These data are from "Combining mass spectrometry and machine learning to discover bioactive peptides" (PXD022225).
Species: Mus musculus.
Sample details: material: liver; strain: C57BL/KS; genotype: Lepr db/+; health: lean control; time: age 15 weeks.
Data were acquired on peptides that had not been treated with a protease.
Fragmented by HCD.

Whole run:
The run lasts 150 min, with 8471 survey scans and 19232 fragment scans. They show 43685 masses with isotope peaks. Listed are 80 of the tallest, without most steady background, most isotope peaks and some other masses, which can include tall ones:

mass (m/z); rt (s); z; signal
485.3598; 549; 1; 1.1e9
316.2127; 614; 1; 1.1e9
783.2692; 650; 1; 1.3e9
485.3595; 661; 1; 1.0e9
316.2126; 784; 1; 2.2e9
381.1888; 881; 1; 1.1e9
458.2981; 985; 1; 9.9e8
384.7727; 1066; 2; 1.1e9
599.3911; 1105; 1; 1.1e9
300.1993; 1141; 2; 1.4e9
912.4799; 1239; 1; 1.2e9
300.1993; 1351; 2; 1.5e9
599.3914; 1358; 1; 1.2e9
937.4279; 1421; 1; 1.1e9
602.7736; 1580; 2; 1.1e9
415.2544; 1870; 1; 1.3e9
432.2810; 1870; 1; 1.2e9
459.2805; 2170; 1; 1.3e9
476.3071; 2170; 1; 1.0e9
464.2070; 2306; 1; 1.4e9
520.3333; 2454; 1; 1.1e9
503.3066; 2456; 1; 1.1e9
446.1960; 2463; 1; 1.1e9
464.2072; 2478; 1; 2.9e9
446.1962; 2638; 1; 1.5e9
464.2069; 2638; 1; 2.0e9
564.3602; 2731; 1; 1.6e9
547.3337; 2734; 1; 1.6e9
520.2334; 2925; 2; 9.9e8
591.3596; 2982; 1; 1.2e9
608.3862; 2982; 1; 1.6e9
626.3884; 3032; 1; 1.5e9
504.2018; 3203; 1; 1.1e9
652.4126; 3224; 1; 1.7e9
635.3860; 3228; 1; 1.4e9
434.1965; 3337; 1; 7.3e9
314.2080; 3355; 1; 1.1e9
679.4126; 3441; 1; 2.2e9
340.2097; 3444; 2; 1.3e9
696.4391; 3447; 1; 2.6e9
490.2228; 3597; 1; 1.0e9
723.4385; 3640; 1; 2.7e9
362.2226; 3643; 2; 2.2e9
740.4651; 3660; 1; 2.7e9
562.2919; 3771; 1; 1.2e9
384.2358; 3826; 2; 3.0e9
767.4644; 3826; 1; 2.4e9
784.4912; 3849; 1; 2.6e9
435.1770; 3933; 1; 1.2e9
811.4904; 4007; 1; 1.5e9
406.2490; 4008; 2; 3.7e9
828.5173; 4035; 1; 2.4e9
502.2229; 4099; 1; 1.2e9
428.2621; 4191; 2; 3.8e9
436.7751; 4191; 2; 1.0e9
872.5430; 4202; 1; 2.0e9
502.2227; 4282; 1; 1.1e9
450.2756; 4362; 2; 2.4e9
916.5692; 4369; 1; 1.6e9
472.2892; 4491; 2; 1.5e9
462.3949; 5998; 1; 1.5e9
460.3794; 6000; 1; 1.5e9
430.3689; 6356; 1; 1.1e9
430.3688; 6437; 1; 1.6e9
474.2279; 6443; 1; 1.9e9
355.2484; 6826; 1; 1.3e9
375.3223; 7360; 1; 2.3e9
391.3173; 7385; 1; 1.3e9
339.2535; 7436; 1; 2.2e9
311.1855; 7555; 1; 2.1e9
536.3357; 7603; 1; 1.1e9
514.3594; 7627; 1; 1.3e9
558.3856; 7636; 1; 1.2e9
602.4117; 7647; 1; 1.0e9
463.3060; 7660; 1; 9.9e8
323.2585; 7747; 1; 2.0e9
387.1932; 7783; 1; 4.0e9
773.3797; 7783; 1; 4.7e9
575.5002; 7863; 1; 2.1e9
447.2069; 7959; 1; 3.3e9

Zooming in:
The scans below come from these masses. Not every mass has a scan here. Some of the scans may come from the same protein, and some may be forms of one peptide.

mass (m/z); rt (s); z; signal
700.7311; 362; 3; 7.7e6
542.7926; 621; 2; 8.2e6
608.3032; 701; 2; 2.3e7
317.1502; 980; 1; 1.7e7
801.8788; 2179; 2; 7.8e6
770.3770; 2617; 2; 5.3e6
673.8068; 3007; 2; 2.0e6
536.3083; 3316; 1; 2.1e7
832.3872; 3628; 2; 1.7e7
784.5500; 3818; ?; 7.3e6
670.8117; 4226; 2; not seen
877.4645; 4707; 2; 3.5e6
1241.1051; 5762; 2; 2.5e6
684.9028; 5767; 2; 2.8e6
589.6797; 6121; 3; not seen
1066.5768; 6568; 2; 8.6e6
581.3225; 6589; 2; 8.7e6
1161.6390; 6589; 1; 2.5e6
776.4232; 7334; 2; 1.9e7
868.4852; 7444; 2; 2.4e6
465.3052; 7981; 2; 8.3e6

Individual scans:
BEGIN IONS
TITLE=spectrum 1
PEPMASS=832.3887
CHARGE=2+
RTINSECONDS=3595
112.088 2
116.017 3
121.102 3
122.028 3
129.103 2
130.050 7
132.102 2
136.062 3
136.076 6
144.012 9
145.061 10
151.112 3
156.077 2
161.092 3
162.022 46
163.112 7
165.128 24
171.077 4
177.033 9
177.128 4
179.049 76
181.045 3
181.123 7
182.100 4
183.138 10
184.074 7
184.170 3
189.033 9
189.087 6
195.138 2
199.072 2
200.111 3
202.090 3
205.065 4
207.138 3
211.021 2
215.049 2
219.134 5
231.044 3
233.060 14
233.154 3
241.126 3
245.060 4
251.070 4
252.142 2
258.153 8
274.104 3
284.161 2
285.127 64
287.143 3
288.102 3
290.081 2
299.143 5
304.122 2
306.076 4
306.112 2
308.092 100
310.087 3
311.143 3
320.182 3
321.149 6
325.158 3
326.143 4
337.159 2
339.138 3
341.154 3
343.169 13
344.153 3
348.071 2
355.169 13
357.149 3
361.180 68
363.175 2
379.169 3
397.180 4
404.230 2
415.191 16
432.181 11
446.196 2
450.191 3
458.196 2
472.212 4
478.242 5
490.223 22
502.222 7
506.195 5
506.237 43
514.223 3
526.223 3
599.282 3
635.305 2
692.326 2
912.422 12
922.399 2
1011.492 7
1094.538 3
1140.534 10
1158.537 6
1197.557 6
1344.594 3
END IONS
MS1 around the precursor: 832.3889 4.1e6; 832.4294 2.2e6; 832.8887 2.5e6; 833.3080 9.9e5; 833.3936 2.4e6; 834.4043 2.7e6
Labelled peaks:
| m/z | ion |
|---|---|
| 132.102 | y1 +L |
| 219.134 | y2 +S |
| 320.182 | y3 +T |
| 1158.537 | y11 |
| 130.050 | b1 +(ac)-S |
| 506.237 | b4 +YGR |
| 912.422 | b8 |
| 1011.492 | b9 +V |
| 1140.534 | b10 +E |
| 1197.557 | b11 +G |
| 599.282 | b11 2+ |
| 1344.594 | b12 +M(ox) |
| 1094.538 | y11-CH4SO |
| 478.242 | a4 |
| 112.088 | immonium R-NH3 |
| 136.076 | immonium Y |
Top candidate: (ac)-SYGRPPPDVEGM(ox)TSL, probability 90%
Source protein: Serine/arginine-rich splicing factor 2 (Srsf2, Q62093)

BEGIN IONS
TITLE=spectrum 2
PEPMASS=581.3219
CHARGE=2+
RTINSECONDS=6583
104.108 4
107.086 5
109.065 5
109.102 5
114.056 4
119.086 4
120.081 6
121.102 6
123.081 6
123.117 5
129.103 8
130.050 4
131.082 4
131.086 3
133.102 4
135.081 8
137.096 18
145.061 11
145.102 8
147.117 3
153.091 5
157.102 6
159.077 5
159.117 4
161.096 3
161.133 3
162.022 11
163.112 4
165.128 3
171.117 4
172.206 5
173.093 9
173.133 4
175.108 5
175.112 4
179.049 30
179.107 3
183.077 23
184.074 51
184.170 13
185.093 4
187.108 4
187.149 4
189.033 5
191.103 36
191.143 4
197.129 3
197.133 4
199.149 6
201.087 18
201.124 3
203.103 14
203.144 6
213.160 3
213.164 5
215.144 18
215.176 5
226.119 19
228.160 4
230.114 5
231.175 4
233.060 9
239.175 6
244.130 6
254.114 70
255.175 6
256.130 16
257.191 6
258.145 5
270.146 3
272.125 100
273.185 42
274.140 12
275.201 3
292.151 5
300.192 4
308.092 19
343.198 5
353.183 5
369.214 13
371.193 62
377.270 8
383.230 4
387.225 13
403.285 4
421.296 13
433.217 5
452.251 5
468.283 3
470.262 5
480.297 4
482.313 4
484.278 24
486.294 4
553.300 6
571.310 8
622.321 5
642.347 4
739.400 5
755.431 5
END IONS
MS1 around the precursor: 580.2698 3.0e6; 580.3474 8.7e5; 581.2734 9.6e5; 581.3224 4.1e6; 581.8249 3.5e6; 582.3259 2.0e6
Labelled peaks:
| m/z | ion |
|---|---|
| 191.103 | y2 +TA |
| 292.151 | y3 +T |
| 114.056 | b1 +(ac)-A |
| 201.087 | b2 +S |
| 272.125 | b3 +A |
| 371.193 | b4 +V |
| 484.278 | b5 +L |
| 571.310 | b6 +S |
| 274.140 | y3-H2O |
| 387.225 | y4-H2O |
| 486.294 | y5-H2O |
| 183.077 | b2-H2O |
| 254.114 | b3-H2O |
| 353.183 | b4-H2O |
| 553.300 | b6-H2O |
| 739.400 | b8-H2O |
| 173.093 | a2 |
| 244.130 | a3 |
| 343.198 | a4 |
| 131.082 | int. SA-CO |
| 159.077 | int. SA |
| 175.108 | int. TT-CO |
| 185.093 | int. TT-H2O |
| 187.108 | int. SV |
| 201.124 | int. LS |
| 203.103 | int. TT |
| 213.160 | int. VL |
| 258.145 | int. SAV |
| 300.192 | int. VLS |
Top candidate: (ac)-ASAVLSSVLTTA, probability 99%
Source protein: G kinase-anchoring protein 1 (Gkap1, Q9JMB0)

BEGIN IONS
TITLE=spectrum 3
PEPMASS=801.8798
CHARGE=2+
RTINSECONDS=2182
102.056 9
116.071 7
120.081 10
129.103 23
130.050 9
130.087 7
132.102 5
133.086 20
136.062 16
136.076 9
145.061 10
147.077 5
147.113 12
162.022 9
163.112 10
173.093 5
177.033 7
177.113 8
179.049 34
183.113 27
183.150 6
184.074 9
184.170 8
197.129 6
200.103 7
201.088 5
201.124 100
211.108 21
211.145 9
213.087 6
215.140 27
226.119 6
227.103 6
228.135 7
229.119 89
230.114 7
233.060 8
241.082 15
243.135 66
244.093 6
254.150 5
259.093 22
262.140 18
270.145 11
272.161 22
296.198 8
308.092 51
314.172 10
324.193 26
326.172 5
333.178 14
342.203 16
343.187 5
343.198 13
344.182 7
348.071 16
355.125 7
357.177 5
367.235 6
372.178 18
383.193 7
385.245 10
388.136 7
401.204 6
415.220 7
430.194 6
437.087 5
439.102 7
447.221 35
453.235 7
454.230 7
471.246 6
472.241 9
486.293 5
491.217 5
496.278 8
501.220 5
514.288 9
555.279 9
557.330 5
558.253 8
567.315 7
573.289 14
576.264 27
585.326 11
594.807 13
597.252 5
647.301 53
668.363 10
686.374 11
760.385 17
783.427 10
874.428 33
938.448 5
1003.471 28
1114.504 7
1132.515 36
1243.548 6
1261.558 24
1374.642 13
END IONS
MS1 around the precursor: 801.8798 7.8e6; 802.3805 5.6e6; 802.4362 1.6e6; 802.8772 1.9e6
Labelled peaks:
| m/z | ion |
|---|---|
| 147.113 | y1 +K |
| 262.140 | y2 +D |
| 333.178 | y3 +A |
| 447.221 | y4 +N |
| 576.264 | y5 +E |
| 647.301 | y6 +A |
| 760.385 | y7 +L |
| 874.428 | y8 +N |
| 1003.471 | y9 +E |
| 1132.515 | y10 +E |
| 1261.558 | y11 +E |
| 1374.642 | y12 +L |
| 229.119 | b2 +EV |
| 342.203 | b3 +L |
| 471.246 | b4 +E |
| 129.103 | y1-H2O |
| 130.087 | y1-NH3 |
| 430.194 | y4-NH3 |
| 558.253 | y5-H2O |
| 1114.504 | y10-H2O |
| 1243.548 | y11-H2O |
| 211.108 | b2-H2O |
| 324.193 | b3-H2O |
| 453.235 | b4-H2O |
| 938.448 | b8-H2O |
| 102.056 | a1 |
| 201.124 | a2 |
| 173.093 | int. AE-CO |
| 201.088 | int. AE |
| 215.140 | int. LE-CO |
| 228.135 | int. NL |
| 241.082 | int. EE-H2O |
| 243.135 | int. LE |
| 244.093 | int. EN |
| 259.093 | int. EE |
| 314.172 | int. LAE |
| 357.177 | int. ENL |
| 372.178 | int. LEE |
| 388.136 | int. EEE |
| 501.220 | int. LEEE |
Top candidate: EVLEEENLAENADK, probability 99%
Source protein: Ornithine aminotransferase, mitochondrial (Oat, P29758)

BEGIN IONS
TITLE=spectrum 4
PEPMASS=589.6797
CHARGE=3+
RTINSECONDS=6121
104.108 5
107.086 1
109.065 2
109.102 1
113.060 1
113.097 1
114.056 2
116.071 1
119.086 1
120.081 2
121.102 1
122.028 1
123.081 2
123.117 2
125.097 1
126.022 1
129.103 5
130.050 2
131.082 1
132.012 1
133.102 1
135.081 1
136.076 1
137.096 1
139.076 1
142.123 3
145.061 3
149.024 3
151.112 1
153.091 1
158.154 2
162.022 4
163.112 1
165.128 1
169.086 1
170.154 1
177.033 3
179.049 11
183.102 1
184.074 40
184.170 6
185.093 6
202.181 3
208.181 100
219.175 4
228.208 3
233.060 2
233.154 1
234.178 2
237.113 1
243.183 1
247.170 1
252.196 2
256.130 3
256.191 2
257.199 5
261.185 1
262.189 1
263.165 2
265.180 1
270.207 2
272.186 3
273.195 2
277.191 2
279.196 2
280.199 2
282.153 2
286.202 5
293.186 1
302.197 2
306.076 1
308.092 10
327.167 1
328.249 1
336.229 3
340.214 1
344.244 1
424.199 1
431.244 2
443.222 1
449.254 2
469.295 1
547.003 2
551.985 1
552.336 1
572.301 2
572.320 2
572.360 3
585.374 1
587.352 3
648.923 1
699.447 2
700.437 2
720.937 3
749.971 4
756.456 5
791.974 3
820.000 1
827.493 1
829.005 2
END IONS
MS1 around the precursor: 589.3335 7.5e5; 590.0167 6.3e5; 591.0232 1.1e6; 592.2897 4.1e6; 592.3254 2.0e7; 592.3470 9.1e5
Labelled peaks:
| m/z | ion |
|---|---|
| 587.352 | y5 |
| 700.437 | y6 +L |
| 720.937 | y14 2+ |
| 756.456 | y15 2+ +A |
| 791.974 | y16 2+ +A |
| 827.493 | y17 2+ +A |
| 114.056 | b1 +(ac)-A |
| 185.093 | b2 +A |
| 256.130 | b3 +A |
| 327.167 | b4 +A |
Top candidate: (ac)-AAAAASRAVGAKLGLREI, probability 90%
Source protein: NADH dehydrogenase [ubiquinone] 1 alpha subcomplex subunit 2 (Ndufa2, Q9CQ75)

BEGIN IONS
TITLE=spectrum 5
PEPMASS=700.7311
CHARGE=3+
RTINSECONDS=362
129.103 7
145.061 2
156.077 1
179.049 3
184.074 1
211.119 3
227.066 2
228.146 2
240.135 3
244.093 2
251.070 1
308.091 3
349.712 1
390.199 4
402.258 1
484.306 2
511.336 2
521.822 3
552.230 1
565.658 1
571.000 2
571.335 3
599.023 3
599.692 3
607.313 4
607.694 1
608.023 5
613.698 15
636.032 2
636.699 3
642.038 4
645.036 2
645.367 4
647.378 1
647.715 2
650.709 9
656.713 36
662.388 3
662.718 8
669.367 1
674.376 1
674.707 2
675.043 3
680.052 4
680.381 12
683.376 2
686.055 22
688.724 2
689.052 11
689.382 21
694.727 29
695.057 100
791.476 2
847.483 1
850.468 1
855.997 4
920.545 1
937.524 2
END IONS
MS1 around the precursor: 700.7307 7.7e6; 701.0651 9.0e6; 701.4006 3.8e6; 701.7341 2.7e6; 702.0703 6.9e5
Labelled peaks:
| m/z | ion |
|---|---|
| 390.199 | y3 +KEN |
| 228.146 | b2 +AR |
| 349.712 | b6 2+ |
| 484.306 | b8 2+ +LR |
| 791.476 | b14 2+ |
| 855.997 | b15 2+ +E |
| 244.093 | y2-H2O |
| 211.119 | b2-NH3 |
| 847.483 | b15-NH3 2+ |
| 694.727 | p-H2O 3+ |
| 695.057 | p-NH3 3+ |
Top candidate: ARRTGRLRGTKTVQEKEN, probability 90%
Source protein: Large ribosomal subunit protein uL2 (Rpl8, P62918)

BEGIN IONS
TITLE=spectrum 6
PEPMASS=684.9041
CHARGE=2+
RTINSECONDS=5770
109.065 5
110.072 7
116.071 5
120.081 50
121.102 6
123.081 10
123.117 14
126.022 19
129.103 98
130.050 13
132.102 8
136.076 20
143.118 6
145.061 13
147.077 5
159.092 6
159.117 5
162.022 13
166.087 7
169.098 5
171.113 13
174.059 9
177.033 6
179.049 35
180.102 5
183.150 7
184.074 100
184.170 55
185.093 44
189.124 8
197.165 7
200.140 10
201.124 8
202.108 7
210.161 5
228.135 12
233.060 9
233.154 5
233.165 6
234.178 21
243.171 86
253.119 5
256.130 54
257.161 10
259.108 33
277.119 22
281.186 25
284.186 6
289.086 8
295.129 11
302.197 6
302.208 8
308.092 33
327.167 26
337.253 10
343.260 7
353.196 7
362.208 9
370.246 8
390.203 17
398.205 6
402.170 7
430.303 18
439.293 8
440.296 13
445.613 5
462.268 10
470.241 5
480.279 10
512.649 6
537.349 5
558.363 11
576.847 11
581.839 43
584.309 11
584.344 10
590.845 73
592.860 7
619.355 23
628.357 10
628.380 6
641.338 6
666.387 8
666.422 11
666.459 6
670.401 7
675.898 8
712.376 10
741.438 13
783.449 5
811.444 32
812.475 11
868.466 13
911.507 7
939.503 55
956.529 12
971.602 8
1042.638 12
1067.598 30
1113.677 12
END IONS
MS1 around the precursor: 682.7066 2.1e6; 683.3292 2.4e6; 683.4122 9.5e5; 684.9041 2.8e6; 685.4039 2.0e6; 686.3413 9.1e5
Compared with scan 4, the neutral mass is about 398.22 Da lighter. Recurring here: scan 4's b2, b3 and b4. Moved by the same mass, divided by the ion's charge: that scan's y5 to 189.124 (y2 here), y6 to 302.208 (y3 here), y16 2+ to 592.860 (y13 2+ here), y17 2+ to 628.380 (y14 2+ here).
Labelled peaks:
| m/z | ion |
|---|---|
| 132.102 | y1 +L |
| 189.124 | y2 +G |
| 302.208 | y3 +L |
| 430.303 | y4 +K |
| 558.363 | y6 +GA |
| 971.602 | y10 |
| 1042.638 | y11 +A |
| 1113.677 | y12 +A |
| 592.860 | y13 2+ +A |
| 628.380 | y14 2+ +A |
| 185.093 | b2 +(ac)-AA |
| 256.130 | b3 +A |
| 327.167 | b4 +A |
| 398.205 | b5 +A |
| 641.338 | b7 +SR |
| 712.376 | b8 +A |
| 811.444 | b9 +V |
| 868.466 | b10 +G |
| 939.503 | b11 +A |
| 1067.598 | b12 +K |
| 590.845 | b13 2+ +L |
| 619.355 | b14 2+ +G |
| 171.113 | y2-H2O |
| 584.344 | y13-NH3 2+ |
| 581.839 | b13-H2O 2+ |
| 228.135 | a3 |
| 783.449 | a9 |
| 911.507 | a11 |
| 675.898 | p-H2O 2+ |
| 257.161 | int. GAK |
| 370.246 | int. GAKL |
Top candidate: (ac)-AAAAASRAVGAKLGL, probability 99%
Source protein: NADH dehydrogenase [ubiquinone] 1 alpha subcomplex subunit 2 (Ndufa2, Q9CQ75)

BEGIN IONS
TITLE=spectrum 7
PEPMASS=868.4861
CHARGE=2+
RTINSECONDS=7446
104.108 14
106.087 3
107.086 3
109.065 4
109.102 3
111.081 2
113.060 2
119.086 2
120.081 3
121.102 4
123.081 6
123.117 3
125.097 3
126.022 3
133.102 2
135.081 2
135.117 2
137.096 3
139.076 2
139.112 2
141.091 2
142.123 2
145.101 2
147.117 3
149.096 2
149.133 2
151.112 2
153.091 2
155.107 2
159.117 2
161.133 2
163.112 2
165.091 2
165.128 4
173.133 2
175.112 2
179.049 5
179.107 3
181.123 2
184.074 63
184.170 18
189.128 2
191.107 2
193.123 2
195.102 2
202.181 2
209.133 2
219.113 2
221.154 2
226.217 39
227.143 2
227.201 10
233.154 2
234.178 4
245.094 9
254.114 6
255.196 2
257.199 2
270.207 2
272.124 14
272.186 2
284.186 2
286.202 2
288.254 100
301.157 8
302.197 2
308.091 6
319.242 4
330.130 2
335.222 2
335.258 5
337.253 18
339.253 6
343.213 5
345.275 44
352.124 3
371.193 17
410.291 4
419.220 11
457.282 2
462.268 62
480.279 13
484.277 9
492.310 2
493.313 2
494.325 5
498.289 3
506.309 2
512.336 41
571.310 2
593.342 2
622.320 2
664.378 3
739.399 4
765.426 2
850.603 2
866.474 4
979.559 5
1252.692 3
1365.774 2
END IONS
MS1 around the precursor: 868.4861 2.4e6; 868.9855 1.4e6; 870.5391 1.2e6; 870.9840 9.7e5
Against scan 2, this peptide measures about 574.33 Da heavier. The peaks in common include that scan's b3, b4, b5 and b6. Moved by the same mass: scan 2's y2 to 765.426 (y7 here), y3 to 866.474 (y8 here).
Labelled peaks:
| m/z | ion |
|---|---|
| 506.309 | y4 |
| 593.342 | y5 +S |
| 664.378 | y6 +A |
| 765.426 | y7 +T |
| 866.474 | y8 +T |
| 979.559 | y9 +L |
| 1252.692 | y12 +SSV |
| 1365.774 | y13 +L |
| 272.124 | b3 +(ac)-ASA |
| 371.193 | b4 +V |
| 484.277 | b5 +L |
| 571.310 | b6 +S |
| 254.114 | b3-H2O |
| 739.399 | b8-H2O |
| 120.081 | immonium F |
Top candidate: (ac)-ASAVLSSVLTTASRFAL, probability 90%
Source protein: G kinase-anchoring protein 1 (Gkap1, Q9JMB0)

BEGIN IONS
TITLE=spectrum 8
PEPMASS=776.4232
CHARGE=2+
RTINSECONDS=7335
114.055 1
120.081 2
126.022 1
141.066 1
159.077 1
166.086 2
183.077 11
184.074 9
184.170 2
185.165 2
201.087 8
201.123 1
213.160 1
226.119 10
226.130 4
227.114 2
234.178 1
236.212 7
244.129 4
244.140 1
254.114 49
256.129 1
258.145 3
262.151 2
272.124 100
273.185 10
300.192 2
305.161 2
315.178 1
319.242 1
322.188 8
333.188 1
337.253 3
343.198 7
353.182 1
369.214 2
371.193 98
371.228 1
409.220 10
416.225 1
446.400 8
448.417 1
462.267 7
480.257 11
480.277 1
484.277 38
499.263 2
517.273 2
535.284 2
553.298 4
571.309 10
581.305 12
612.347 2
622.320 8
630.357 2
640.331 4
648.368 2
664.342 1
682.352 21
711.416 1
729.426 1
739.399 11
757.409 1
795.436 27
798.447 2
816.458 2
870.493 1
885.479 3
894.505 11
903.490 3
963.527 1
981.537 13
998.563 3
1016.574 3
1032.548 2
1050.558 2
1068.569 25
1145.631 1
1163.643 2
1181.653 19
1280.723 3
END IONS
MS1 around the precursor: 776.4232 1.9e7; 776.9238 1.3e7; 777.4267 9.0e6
Compared with scan 7, the neutral mass is about 184.13 Da lighter. Recurring here: scan 7's b3, b4, b5 and b6. Moved by the same mass: that scan's y4 to 322.188 (y2 here), y5 to 409.220 (y3 here), y6 to 480.257 (y4 here), y7 to 581.305 (y5 here), y8 to 682.352 (y6 here).
Labelled peaks:
| m/z | ion |
|---|---|
| 166.086 | y1 +F |
| 322.188 | y2 +R |
| 409.220 | y3 +S |
| 480.257 | y4 +A |
| 581.305 | y5 +T |
| 682.352 | y6 +T |
| 795.436 | y7 +L |
| 894.505 | y8 +V |
| 981.537 | y9 +S |
| 1068.569 | y10 +S |
| 1181.653 | y11 +L |
| 1280.723 | y12 +V |
| 114.055 | b1 +(ac)-A |
| 201.087 | b2 +S |
| 272.124 | b3 +A |
| 371.193 | b4 +V |
| 484.277 | b5 +L |
| 571.309 | b6 +S |
| 757.409 | b8 +SV |
| 870.493 | b9 +L |
| 305.161 | y2-NH3 |
| 664.342 | y6-H2O |
| 963.527 | y9-H2O |
| 1050.558 | y10-H2O |
| 1163.643 | y11-H2O |
| 183.077 | b2-H2O |
| 254.114 | b3-H2O |
| 353.182 | b4-H2O |
| 553.298 | b6-H2O |
| 640.331 | b7-H2O |
| 739.399 | b8-H2O |
| 244.129 | a3 |
| 343.198 | a4 |
| 141.066 | int. SA-H2O |
| 159.077 | int. SA |
| 185.165 | int. VL-CO |
| 201.123 | int. LS |
| 213.160 | int. VL |
| 226.130 | int. SR-H2O |
| 244.140 | int. SR |
| 258.145 | int. SAV |
| 300.192 | int. VLS |
| 315.178 | int. ASR |
| 371.228 | int. SAVL |
| 416.225 | int. TASR |
| 120.081 | immonium F |
Top candidate: (ac)-ASAVLSSVLTTASRF, probability 99%
Source protein: G kinase-anchoring protein 1 (Gkap1, Q9JMB0)

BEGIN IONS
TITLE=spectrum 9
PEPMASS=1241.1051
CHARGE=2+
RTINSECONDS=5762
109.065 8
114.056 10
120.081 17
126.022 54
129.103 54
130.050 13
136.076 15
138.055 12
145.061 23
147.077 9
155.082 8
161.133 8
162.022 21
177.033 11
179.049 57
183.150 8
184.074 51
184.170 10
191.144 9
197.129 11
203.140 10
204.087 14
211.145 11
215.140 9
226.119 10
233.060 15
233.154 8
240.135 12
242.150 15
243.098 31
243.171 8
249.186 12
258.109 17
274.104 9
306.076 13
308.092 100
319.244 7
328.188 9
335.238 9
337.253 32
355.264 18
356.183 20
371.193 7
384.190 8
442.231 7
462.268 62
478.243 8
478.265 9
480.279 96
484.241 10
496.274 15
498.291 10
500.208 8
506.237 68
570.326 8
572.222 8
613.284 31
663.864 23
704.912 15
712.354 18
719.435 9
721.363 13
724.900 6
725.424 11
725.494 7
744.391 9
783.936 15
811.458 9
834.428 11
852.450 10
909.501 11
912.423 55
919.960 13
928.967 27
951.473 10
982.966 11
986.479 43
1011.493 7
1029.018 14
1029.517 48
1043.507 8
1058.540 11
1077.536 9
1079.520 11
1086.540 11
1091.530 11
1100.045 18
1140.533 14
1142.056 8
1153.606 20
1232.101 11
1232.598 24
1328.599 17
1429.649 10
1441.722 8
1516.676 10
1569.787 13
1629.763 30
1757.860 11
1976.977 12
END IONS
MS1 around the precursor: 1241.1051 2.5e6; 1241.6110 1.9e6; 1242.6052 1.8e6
Compared with scan 1, this peptide measures about 817.43 Da heavier. Shared peaks include that scan's b1, b4, b8, b9 and b10.
Labelled peaks:
| m/z | ion |
|---|---|
| 852.450 | y7 |
| 1153.606 | y10 +TSL |
| 1569.787 | y14 |
| 130.050 | b1 +(ac)-S |
| 506.237 | b4 +YGR |
| 912.423 | b8 |
| 1011.493 | b9 +V |
| 1140.533 | b10 +E |
| 1328.599 | b12 +GM |
| 1429.649 | b13 +T |
| 1516.676 | b14 +S |
| 1629.763 | b15 +L |
| 1757.860 | b16 +K |
| 928.967 | b17 2+ +V |
| 986.479 | b18 2+ +D |
| 1043.507 | b19 2+ +N |
| 1100.045 | b20 2+ +L |
| 1086.540 | y20-NH3 2+ |
| 919.960 | b17-H2O 2+ |
| 1091.530 | b20-NH3 2+ |
| 1142.056 | b21-NH3 2+ |
| 478.243 | a4 |
| 1232.101 | p-H2O 2+ |
| 1232.598 | p-NH3 2+ |
| 442.231 | int. VDNL |
| 136.076 | immonium Y |
Top candidate: (ac)-SYGRPPPDVEGMTSLKVDNLTY, probability 99%
Source protein: Serine/arginine-rich splicing factor 2 (Srsf2, Q62093)

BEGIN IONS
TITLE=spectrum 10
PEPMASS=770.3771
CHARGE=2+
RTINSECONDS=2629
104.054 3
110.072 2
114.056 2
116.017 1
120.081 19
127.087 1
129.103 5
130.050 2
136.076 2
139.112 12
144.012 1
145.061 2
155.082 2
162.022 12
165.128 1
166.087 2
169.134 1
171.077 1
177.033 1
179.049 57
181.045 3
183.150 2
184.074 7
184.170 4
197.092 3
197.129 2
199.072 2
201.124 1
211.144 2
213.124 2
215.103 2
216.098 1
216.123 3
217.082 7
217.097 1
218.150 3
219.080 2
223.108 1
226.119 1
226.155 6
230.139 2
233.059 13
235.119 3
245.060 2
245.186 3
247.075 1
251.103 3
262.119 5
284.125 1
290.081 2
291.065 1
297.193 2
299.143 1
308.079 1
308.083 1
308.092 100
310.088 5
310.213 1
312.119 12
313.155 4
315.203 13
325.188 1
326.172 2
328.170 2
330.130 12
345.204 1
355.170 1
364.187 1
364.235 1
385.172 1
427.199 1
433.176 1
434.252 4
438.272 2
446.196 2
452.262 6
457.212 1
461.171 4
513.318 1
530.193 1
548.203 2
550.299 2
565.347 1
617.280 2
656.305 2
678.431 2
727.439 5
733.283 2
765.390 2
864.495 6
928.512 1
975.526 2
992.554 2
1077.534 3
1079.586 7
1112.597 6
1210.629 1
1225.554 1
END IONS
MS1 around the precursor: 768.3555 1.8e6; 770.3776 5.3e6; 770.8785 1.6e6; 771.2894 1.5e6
Labelled peaks:
| m/z | ion |
|---|---|
| 218.150 | y2 +KA |
| 315.203 | y3 +P |
| 452.262 | y4 +H |
| 565.347 | y5 +I |
| 678.431 | y6 +L |
| 864.495 | y8 +GE |
| 992.554 | y9 +Q |
| 1079.586 | y10 +S |
| 1210.629 | y11 +M |
| 114.056 | b1 +(ac)-A |
| 215.103 | b2 +T |
| 330.130 | b3 +D |
| 461.171 | b4 +M |
| 548.203 | b5 +S |
| 733.283 | b7 +QG |
| 1225.554 | b11 |
| 201.124 | y2-NH3 |
| 297.193 | y3-H2O |
| 434.252 | y4-H2O |
| 975.526 | y9-NH3 |
| 197.092 | b2-H2O |
| 312.119 | b3-H2O |
| 530.193 | b5-H2O |
| 433.176 | a4 |
| 104.054 | immonium M |
| 110.072 | immonium H |
Top candidate: (ac)-ATDMSQGELIHPKA, probability 99%
Source protein: Heterochromatin protein 1-binding protein 3 (Hp1bp3, Q3TEA8)

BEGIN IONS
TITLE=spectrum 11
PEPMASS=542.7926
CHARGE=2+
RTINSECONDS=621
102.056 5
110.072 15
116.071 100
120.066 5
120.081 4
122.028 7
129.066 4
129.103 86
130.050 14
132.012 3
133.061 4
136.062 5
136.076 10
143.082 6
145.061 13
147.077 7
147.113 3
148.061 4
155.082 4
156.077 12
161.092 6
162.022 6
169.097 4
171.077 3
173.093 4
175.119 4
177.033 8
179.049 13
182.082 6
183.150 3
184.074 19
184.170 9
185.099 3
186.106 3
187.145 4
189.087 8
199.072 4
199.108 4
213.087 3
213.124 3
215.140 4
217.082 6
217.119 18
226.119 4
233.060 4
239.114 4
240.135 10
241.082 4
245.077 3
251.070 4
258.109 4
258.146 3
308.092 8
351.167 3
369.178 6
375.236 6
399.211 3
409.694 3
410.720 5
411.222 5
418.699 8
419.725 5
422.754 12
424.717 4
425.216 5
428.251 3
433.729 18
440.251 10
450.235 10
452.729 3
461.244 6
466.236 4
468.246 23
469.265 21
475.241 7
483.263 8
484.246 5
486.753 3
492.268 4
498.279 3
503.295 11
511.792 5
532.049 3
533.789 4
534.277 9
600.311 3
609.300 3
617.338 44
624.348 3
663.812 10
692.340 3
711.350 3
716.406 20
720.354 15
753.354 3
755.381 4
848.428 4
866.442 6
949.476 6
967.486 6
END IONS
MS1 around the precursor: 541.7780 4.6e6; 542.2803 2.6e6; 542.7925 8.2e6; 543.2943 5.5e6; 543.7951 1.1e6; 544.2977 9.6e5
Labelled peaks:
| m/z | ion |
|---|---|
| 120.066 | y1 +T |
| 375.236 | y3 +RV |
| 503.295 | y4 +Q |
| 617.338 | y5 +N |
| 716.406 | y6 +V |
| 422.754 | y7 2+ +K |
| 241.082 | b2 +(pyro)-QE |
| 369.178 | b3 +K |
| 468.246 | b4 +V |
| 866.442 | b7 +NQR |
| 433.729 | b7 2+ |
| 483.263 | b8 2+ +V |
| 102.056 | y1-H2O |
| 600.311 | y5-NH3 |
| 351.167 | b3-H2O |
| 450.235 | b4-H2O |
| 692.340 | b6-H2O |
| 425.216 | b7-NH3 2+ |
| 213.087 | a2 |
| 440.251 | a4 |
| 533.789 | p-H2O 2+ |
| 534.277 | p-NH3 2+ |
| 399.211 | int. NQR |
| 498.279 | int. VNQR |
Top candidate: (pyro)-QEKVNQRVT, probability 99%
Source protein: Complement component C8 alpha chain (C8a, Q8K182)

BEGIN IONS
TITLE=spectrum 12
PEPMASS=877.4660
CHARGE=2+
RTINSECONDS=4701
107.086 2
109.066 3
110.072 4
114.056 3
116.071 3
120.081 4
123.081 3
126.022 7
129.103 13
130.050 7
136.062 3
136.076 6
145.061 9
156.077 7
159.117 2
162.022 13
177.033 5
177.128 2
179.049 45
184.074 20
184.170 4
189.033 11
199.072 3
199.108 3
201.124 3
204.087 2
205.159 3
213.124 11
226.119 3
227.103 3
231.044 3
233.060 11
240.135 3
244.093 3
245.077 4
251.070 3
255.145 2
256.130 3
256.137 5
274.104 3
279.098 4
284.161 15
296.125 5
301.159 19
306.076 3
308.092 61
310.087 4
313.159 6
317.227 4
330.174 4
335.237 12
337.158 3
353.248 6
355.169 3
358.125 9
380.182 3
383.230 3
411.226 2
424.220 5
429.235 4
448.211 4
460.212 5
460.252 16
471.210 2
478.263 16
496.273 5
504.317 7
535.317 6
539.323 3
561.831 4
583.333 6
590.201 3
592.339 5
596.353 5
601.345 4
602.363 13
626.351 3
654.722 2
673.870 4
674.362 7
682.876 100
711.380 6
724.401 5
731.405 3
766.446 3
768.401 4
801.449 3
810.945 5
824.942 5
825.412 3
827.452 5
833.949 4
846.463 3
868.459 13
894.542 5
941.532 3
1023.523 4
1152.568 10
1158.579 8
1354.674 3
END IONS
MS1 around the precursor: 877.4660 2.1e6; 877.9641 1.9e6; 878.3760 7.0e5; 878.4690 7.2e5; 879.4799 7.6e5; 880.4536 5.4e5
Labelled peaks:
| m/z | ion |
|---|---|
| 602.363 | y5 |
| 731.405 | y6 +E |
| 1158.579 | y10 |
| 114.056 | b1 +(ac)-A |
| 213.124 | b2 +V |
| 284.161 | b3 +A |
| 383.230 | b4 +V |
| 596.353 | b6 +GR |
| 1023.523 | b10 |
| 1152.568 | b11 +E |
| 711.380 | b13 2+ +LR |
| 768.401 | b14 2+ +N |
| 824.942 | b15 2+ +L |
| 201.124 | y2-H2O |
| 1354.674 | y12-NH3 |
| 868.459 | p-H2O 2+ |
Top candidate: (ac)-AVAVGRPSNEELRNLS, probability 90%
Source protein: Septin-11 (Septin11, Q8C1B7)

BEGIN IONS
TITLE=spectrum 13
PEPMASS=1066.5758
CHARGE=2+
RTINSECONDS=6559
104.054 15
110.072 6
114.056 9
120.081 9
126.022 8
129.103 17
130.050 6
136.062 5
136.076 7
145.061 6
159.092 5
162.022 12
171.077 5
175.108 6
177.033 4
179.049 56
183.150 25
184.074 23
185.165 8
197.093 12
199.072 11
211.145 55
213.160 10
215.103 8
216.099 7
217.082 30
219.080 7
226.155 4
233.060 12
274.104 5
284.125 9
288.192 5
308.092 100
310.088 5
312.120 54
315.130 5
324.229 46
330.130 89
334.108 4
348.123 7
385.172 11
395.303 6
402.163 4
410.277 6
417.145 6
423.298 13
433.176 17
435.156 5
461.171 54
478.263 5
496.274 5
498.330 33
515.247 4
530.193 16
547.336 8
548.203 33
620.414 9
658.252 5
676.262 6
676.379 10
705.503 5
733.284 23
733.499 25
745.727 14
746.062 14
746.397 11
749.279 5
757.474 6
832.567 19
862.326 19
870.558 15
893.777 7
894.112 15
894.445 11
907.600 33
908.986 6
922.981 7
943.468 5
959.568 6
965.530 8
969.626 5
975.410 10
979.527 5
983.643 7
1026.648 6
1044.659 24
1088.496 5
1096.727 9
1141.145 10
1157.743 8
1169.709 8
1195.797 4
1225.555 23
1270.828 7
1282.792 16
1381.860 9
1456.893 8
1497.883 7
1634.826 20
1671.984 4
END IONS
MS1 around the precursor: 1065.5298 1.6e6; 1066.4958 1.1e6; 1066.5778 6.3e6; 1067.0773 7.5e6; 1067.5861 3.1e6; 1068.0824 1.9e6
Compared with scan 10, the neutral mass is about 592.40 Da heavier. The peaks in common include scan 10's b1, b2, b3, b4, b5, b7 and b11. Moved by the same mass: that scan's y3 to 907.600 (y9 here), y4 to 1044.659 (y10 here), y5 to 1157.743 (y11 here), y6 to 1270.828 (y12 here), y8 to 1456.893 (y14 here).
Labelled peaks:
| m/z | ion |
|---|---|
| 175.108 | y2 +VG |
| 288.192 | y3 +I |
| 498.330 | y5 +PL |
| 907.600 | y9 |
| 1044.659 | y10 +H |
| 1157.743 | y11 +I |
| 1270.828 | y12 +L |
| 1456.893 | y14 +GE |
| 1671.984 | y16 +SQ |
| 114.056 | b1 +(ac)-A |
| 215.103 | b2 +T |
| 330.130 | b3 +D |
| 461.171 | b4 +M |
| 548.203 | b5 +S |
| 676.262 | b6 +Q |
| 733.284 | b7 +G |
| 862.326 | b8 +E |
| 975.410 | b9 +L |
| 1088.496 | b10 +I |
| 1225.555 | b11 +H |
| 1634.826 | b15 |
| 922.981 | b17 2+ +PL |
| 979.527 | b18 2+ +I |
| 1381.860 | y13-H2O |
| 197.093 | b2-H2O |
| 312.120 | b3-H2O |
| 530.193 | b5-H2O |
| 658.252 | b6-H2O |
| 433.176 | a4 |
| 315.130 | int. QGE |
| 324.229 | int. LPL |
| 334.108 | int. DMS |
| 348.123 | int. TDM |
| 402.163 | int. SQGE |
| 410.277 | int. PKAL |
| 423.298 | int. PLIV |
| 435.156 | int. TDMS |
| 620.414 | int. PKALPL |
| 104.054 | immonium M |
| 110.072 | immonium H |
Top candidate: (ac)-ATDMSQGELIHPKALPLIVG, probability 99%
Source protein: Heterochromatin protein 1-binding protein 3 (Hp1bp3, Q3TEA8)

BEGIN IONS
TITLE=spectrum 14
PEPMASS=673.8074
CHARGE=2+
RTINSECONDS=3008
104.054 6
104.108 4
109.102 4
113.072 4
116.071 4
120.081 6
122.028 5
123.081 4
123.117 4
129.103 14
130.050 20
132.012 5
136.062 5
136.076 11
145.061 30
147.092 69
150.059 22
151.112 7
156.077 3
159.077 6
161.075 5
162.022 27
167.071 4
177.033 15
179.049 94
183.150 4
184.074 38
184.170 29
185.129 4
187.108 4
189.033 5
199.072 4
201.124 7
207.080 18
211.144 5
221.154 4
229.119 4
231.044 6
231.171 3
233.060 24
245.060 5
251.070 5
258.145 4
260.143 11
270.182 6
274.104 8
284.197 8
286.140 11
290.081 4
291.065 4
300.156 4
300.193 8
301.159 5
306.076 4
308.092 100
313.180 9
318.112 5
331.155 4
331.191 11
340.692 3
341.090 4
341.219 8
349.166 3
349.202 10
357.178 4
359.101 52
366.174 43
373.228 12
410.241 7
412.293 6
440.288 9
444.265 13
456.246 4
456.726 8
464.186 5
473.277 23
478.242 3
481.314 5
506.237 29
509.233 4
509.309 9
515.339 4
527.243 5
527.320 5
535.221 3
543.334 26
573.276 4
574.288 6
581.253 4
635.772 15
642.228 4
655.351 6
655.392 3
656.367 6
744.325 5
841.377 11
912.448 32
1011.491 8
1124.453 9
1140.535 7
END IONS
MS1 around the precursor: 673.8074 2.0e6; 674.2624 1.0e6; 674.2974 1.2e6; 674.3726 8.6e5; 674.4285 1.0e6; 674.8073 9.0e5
Against scan 9, the neutral mass is about 1134.60 Da lighter. The peaks in common include scan 9's b1, b4, b9 and b10.
Labelled peaks:
| m/z | ion |
|---|---|
| 150.059 | y1 +M |
| 207.080 | y2 +G |
| 744.325 | y7 |
| 841.377 | y8 +P |
| 130.050 | b1 +(ac)-S |
| 506.237 | b4 +YGR |
| 1011.491 | b9 |
| 1140.535 | b10 +E |
| 318.112 | y3-H2O |
| 478.242 | a4 |
| 104.054 | immonium M |
| 136.076 | immonium Y |
Top candidate: (ac)-SYGRPPPDVEGM, probability 90%
Source protein: Serine/arginine-rich splicing factor 2 (Srsf2, Q62093)

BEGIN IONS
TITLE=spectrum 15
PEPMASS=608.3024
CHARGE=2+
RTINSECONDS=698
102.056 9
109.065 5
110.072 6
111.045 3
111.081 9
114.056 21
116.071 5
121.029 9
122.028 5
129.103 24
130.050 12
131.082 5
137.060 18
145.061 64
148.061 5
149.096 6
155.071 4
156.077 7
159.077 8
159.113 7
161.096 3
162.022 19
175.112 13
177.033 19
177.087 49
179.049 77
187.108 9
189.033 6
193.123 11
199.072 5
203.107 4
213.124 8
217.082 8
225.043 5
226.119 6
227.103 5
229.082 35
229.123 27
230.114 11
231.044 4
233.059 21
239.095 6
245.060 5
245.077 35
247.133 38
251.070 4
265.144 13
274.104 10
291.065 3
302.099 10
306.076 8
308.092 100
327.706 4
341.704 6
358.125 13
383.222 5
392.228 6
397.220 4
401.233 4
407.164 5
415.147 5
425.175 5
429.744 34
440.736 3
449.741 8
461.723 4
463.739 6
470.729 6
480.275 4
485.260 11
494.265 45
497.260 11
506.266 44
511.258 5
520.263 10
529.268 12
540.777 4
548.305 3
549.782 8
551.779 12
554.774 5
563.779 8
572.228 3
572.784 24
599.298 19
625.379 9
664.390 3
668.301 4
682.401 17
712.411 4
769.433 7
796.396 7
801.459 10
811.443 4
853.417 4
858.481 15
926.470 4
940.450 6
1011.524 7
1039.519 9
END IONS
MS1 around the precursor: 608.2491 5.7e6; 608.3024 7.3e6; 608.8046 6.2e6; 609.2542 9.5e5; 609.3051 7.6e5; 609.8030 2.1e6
Labelled peaks:
| m/z | ion |
|---|---|
| 177.087 | y2 +SA |
| 548.305 | y6 |
| 801.459 | y8 +PR |
| 401.233 | y8 2+ |
| 858.481 | y9 +G |
| 429.744 | y9 2+ |
| 494.265 | y10 2+ +E |
| 551.779 | y11 2+ +D |
| 114.056 | b1 +(ac)-A |
| 229.082 | b2 +D |
| 358.125 | b3 +E |
| 415.147 | b4 +G |
| 668.301 | b6 +PR |
| 796.396 | b7 +K |
| 853.417 | b8 +G |
| 940.450 | b9 +S |
| 470.729 | b9 2+ |
| 1039.519 | b10 +V |
| 520.263 | b10 2+ |
| 563.779 | b11 2+ +S |
| 159.077 | y2-H2O |
| 392.228 | y8-H2O 2+ |
| 485.260 | y10-H2O 2+ |
| 461.723 | b9-H2O 2+ |
| 511.258 | b10-H2O 2+ |
| 554.774 | b11-H2O 2+ |
| 1011.524 | a10 |
| 599.298 | p-H2O 2+ |
| 302.099 | int. DEG |
| 625.379 | int. PRKGSV |
| 102.056 | immonium E |
Top candidate: (ac)-ADEGPRKGSVSA, probability 99%
Source protein: Cullin-4A (Cul4a, Q3TCH7)

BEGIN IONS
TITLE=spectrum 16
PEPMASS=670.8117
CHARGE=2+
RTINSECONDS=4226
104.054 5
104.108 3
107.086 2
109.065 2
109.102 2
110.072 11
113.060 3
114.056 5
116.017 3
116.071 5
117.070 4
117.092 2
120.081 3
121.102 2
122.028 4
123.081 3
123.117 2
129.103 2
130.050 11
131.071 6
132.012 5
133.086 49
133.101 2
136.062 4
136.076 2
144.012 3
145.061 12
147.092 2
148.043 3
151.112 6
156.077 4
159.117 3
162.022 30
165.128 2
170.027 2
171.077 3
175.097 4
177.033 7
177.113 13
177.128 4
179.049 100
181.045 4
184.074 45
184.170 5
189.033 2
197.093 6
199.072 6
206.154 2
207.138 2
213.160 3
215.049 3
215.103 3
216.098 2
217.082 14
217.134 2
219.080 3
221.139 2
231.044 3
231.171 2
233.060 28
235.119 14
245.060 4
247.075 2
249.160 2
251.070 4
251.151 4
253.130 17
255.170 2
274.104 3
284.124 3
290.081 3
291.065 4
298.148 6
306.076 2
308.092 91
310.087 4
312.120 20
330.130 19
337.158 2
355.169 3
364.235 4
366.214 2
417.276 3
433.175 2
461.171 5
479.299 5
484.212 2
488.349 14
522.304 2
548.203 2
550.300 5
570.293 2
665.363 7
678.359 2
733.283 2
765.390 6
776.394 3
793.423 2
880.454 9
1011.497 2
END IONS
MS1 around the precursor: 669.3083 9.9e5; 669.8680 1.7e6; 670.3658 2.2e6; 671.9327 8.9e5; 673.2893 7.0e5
Compared with scan 10, this peptide measures about 199.13 Da lighter. Shared peaks include scan 10's b1, b2, b3, b4, b5 and b7. Shifted by that mass: that scan's y3 to 116.071 (y1 here), y4 to 253.130 (y2 here), y5 to 366.214 (y3 here), y6 to 479.299 (y4 here), y8 to 665.363 (y6 here).
Labelled peaks:
| m/z | ion |
|---|---|
| 116.071 | y1 +P |
| 253.130 | y2 +H |
| 366.214 | y3 +I |
| 479.299 | y4 +L |
| 665.363 | y6 +GE |
| 793.423 | y7 +Q |
| 880.454 | y8 +S |
| 1011.497 | y9 +M |
| 114.056 | b1 +(ac)-A |
| 215.103 | b2 +T |
| 330.130 | b3 +D |
| 461.171 | b4 +M |
| 548.203 | b5 +S |
| 733.283 | b7 +QG |
| 235.119 | y2-H2O |
| 776.394 | y7-NH3 |
| 197.093 | b2-H2O |
| 312.120 | b3-H2O |
| 433.175 | a4 |
| 104.054 | immonium M |
| 110.072 | immonium H |
Top candidate: (ac)-ATDMSQGELIHP, probability 99%
Source protein: Heterochromatin protein 1-binding protein 3 (Hp1bp3, Q3TEA8)

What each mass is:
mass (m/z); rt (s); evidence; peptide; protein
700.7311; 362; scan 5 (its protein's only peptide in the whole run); ARRTGRLRGTKTVQEKEN; Rpl8 (rests on one peptide)
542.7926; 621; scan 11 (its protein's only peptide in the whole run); (pyro)-QEKVNQRVT; C8a (rests on one peptide)
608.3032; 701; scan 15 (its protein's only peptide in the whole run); (ac)-ADEGPRKGSVSA; Cul4a (rests on one peptide)
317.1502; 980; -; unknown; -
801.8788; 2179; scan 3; EVLEEENLAENADK; Oat
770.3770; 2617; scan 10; (ac)-ATDMSQGELIHPKA; Hp1bp3
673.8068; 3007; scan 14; (ac)-SYGRPPPDVEGM; Srsf2
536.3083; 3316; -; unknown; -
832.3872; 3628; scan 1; (ac)-SYGRPPPDVEGM(ox)TSL; Srsf2
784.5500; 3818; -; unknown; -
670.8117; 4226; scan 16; (ac)-ATDMSQGELIHP; Hp1bp3
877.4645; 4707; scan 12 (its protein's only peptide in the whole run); (ac)-AVAVGRPSNEELRNLS; Septin11 (rests on one peptide)
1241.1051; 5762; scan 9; (ac)-SYGRPPPDVEGMTSLKVDNLTY; Srsf2
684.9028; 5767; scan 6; (ac)-AAAAASRAVGAKLGL; Ndufa2
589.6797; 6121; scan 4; (ac)-AAAAASRAVGAKLGLREI; Ndufa2
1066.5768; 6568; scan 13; (ac)-ATDMSQGELIHPKALPLIVG; Hp1bp3
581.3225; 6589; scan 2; (ac)-ASAVLSSVLTTA; Gkap1
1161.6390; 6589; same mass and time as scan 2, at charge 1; (ac)-ASAVLSSVLTTA; Gkap1
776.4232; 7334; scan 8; (ac)-ASAVLSSVLTTASRF; Gkap1
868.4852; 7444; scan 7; (ac)-ASAVLSSVLTTASRFAL; Gkap1
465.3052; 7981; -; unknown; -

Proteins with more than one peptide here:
- Scans 1, 9 and 14: 3 peptides of Serine/arginine-rich splicing factor 2 (Srsf2, Q62093). These scans cover residues 2-23 of its 221 residues.
- Scans 2, 7 and 8: 3 peptides of G kinase-anchoring protein 1 (Gkap1, Q9JMB0). These scans cover residues 2-18 of its 366 residues.
- Scans 4 and 6: 2 peptides of NADH dehydrogenase [ubiquinone] 1 alpha subcomplex subunit 2 (Ndufa2, Q9CQ75). These scans cover residues 2-19 of its 99 residues.
- Scans 10, 13 and 16: 3 peptides of Heterochromatin protein 1-binding protein 3 (Hp1bp3, Q3TEA8). These scans cover residues 2-21 of its 554 residues.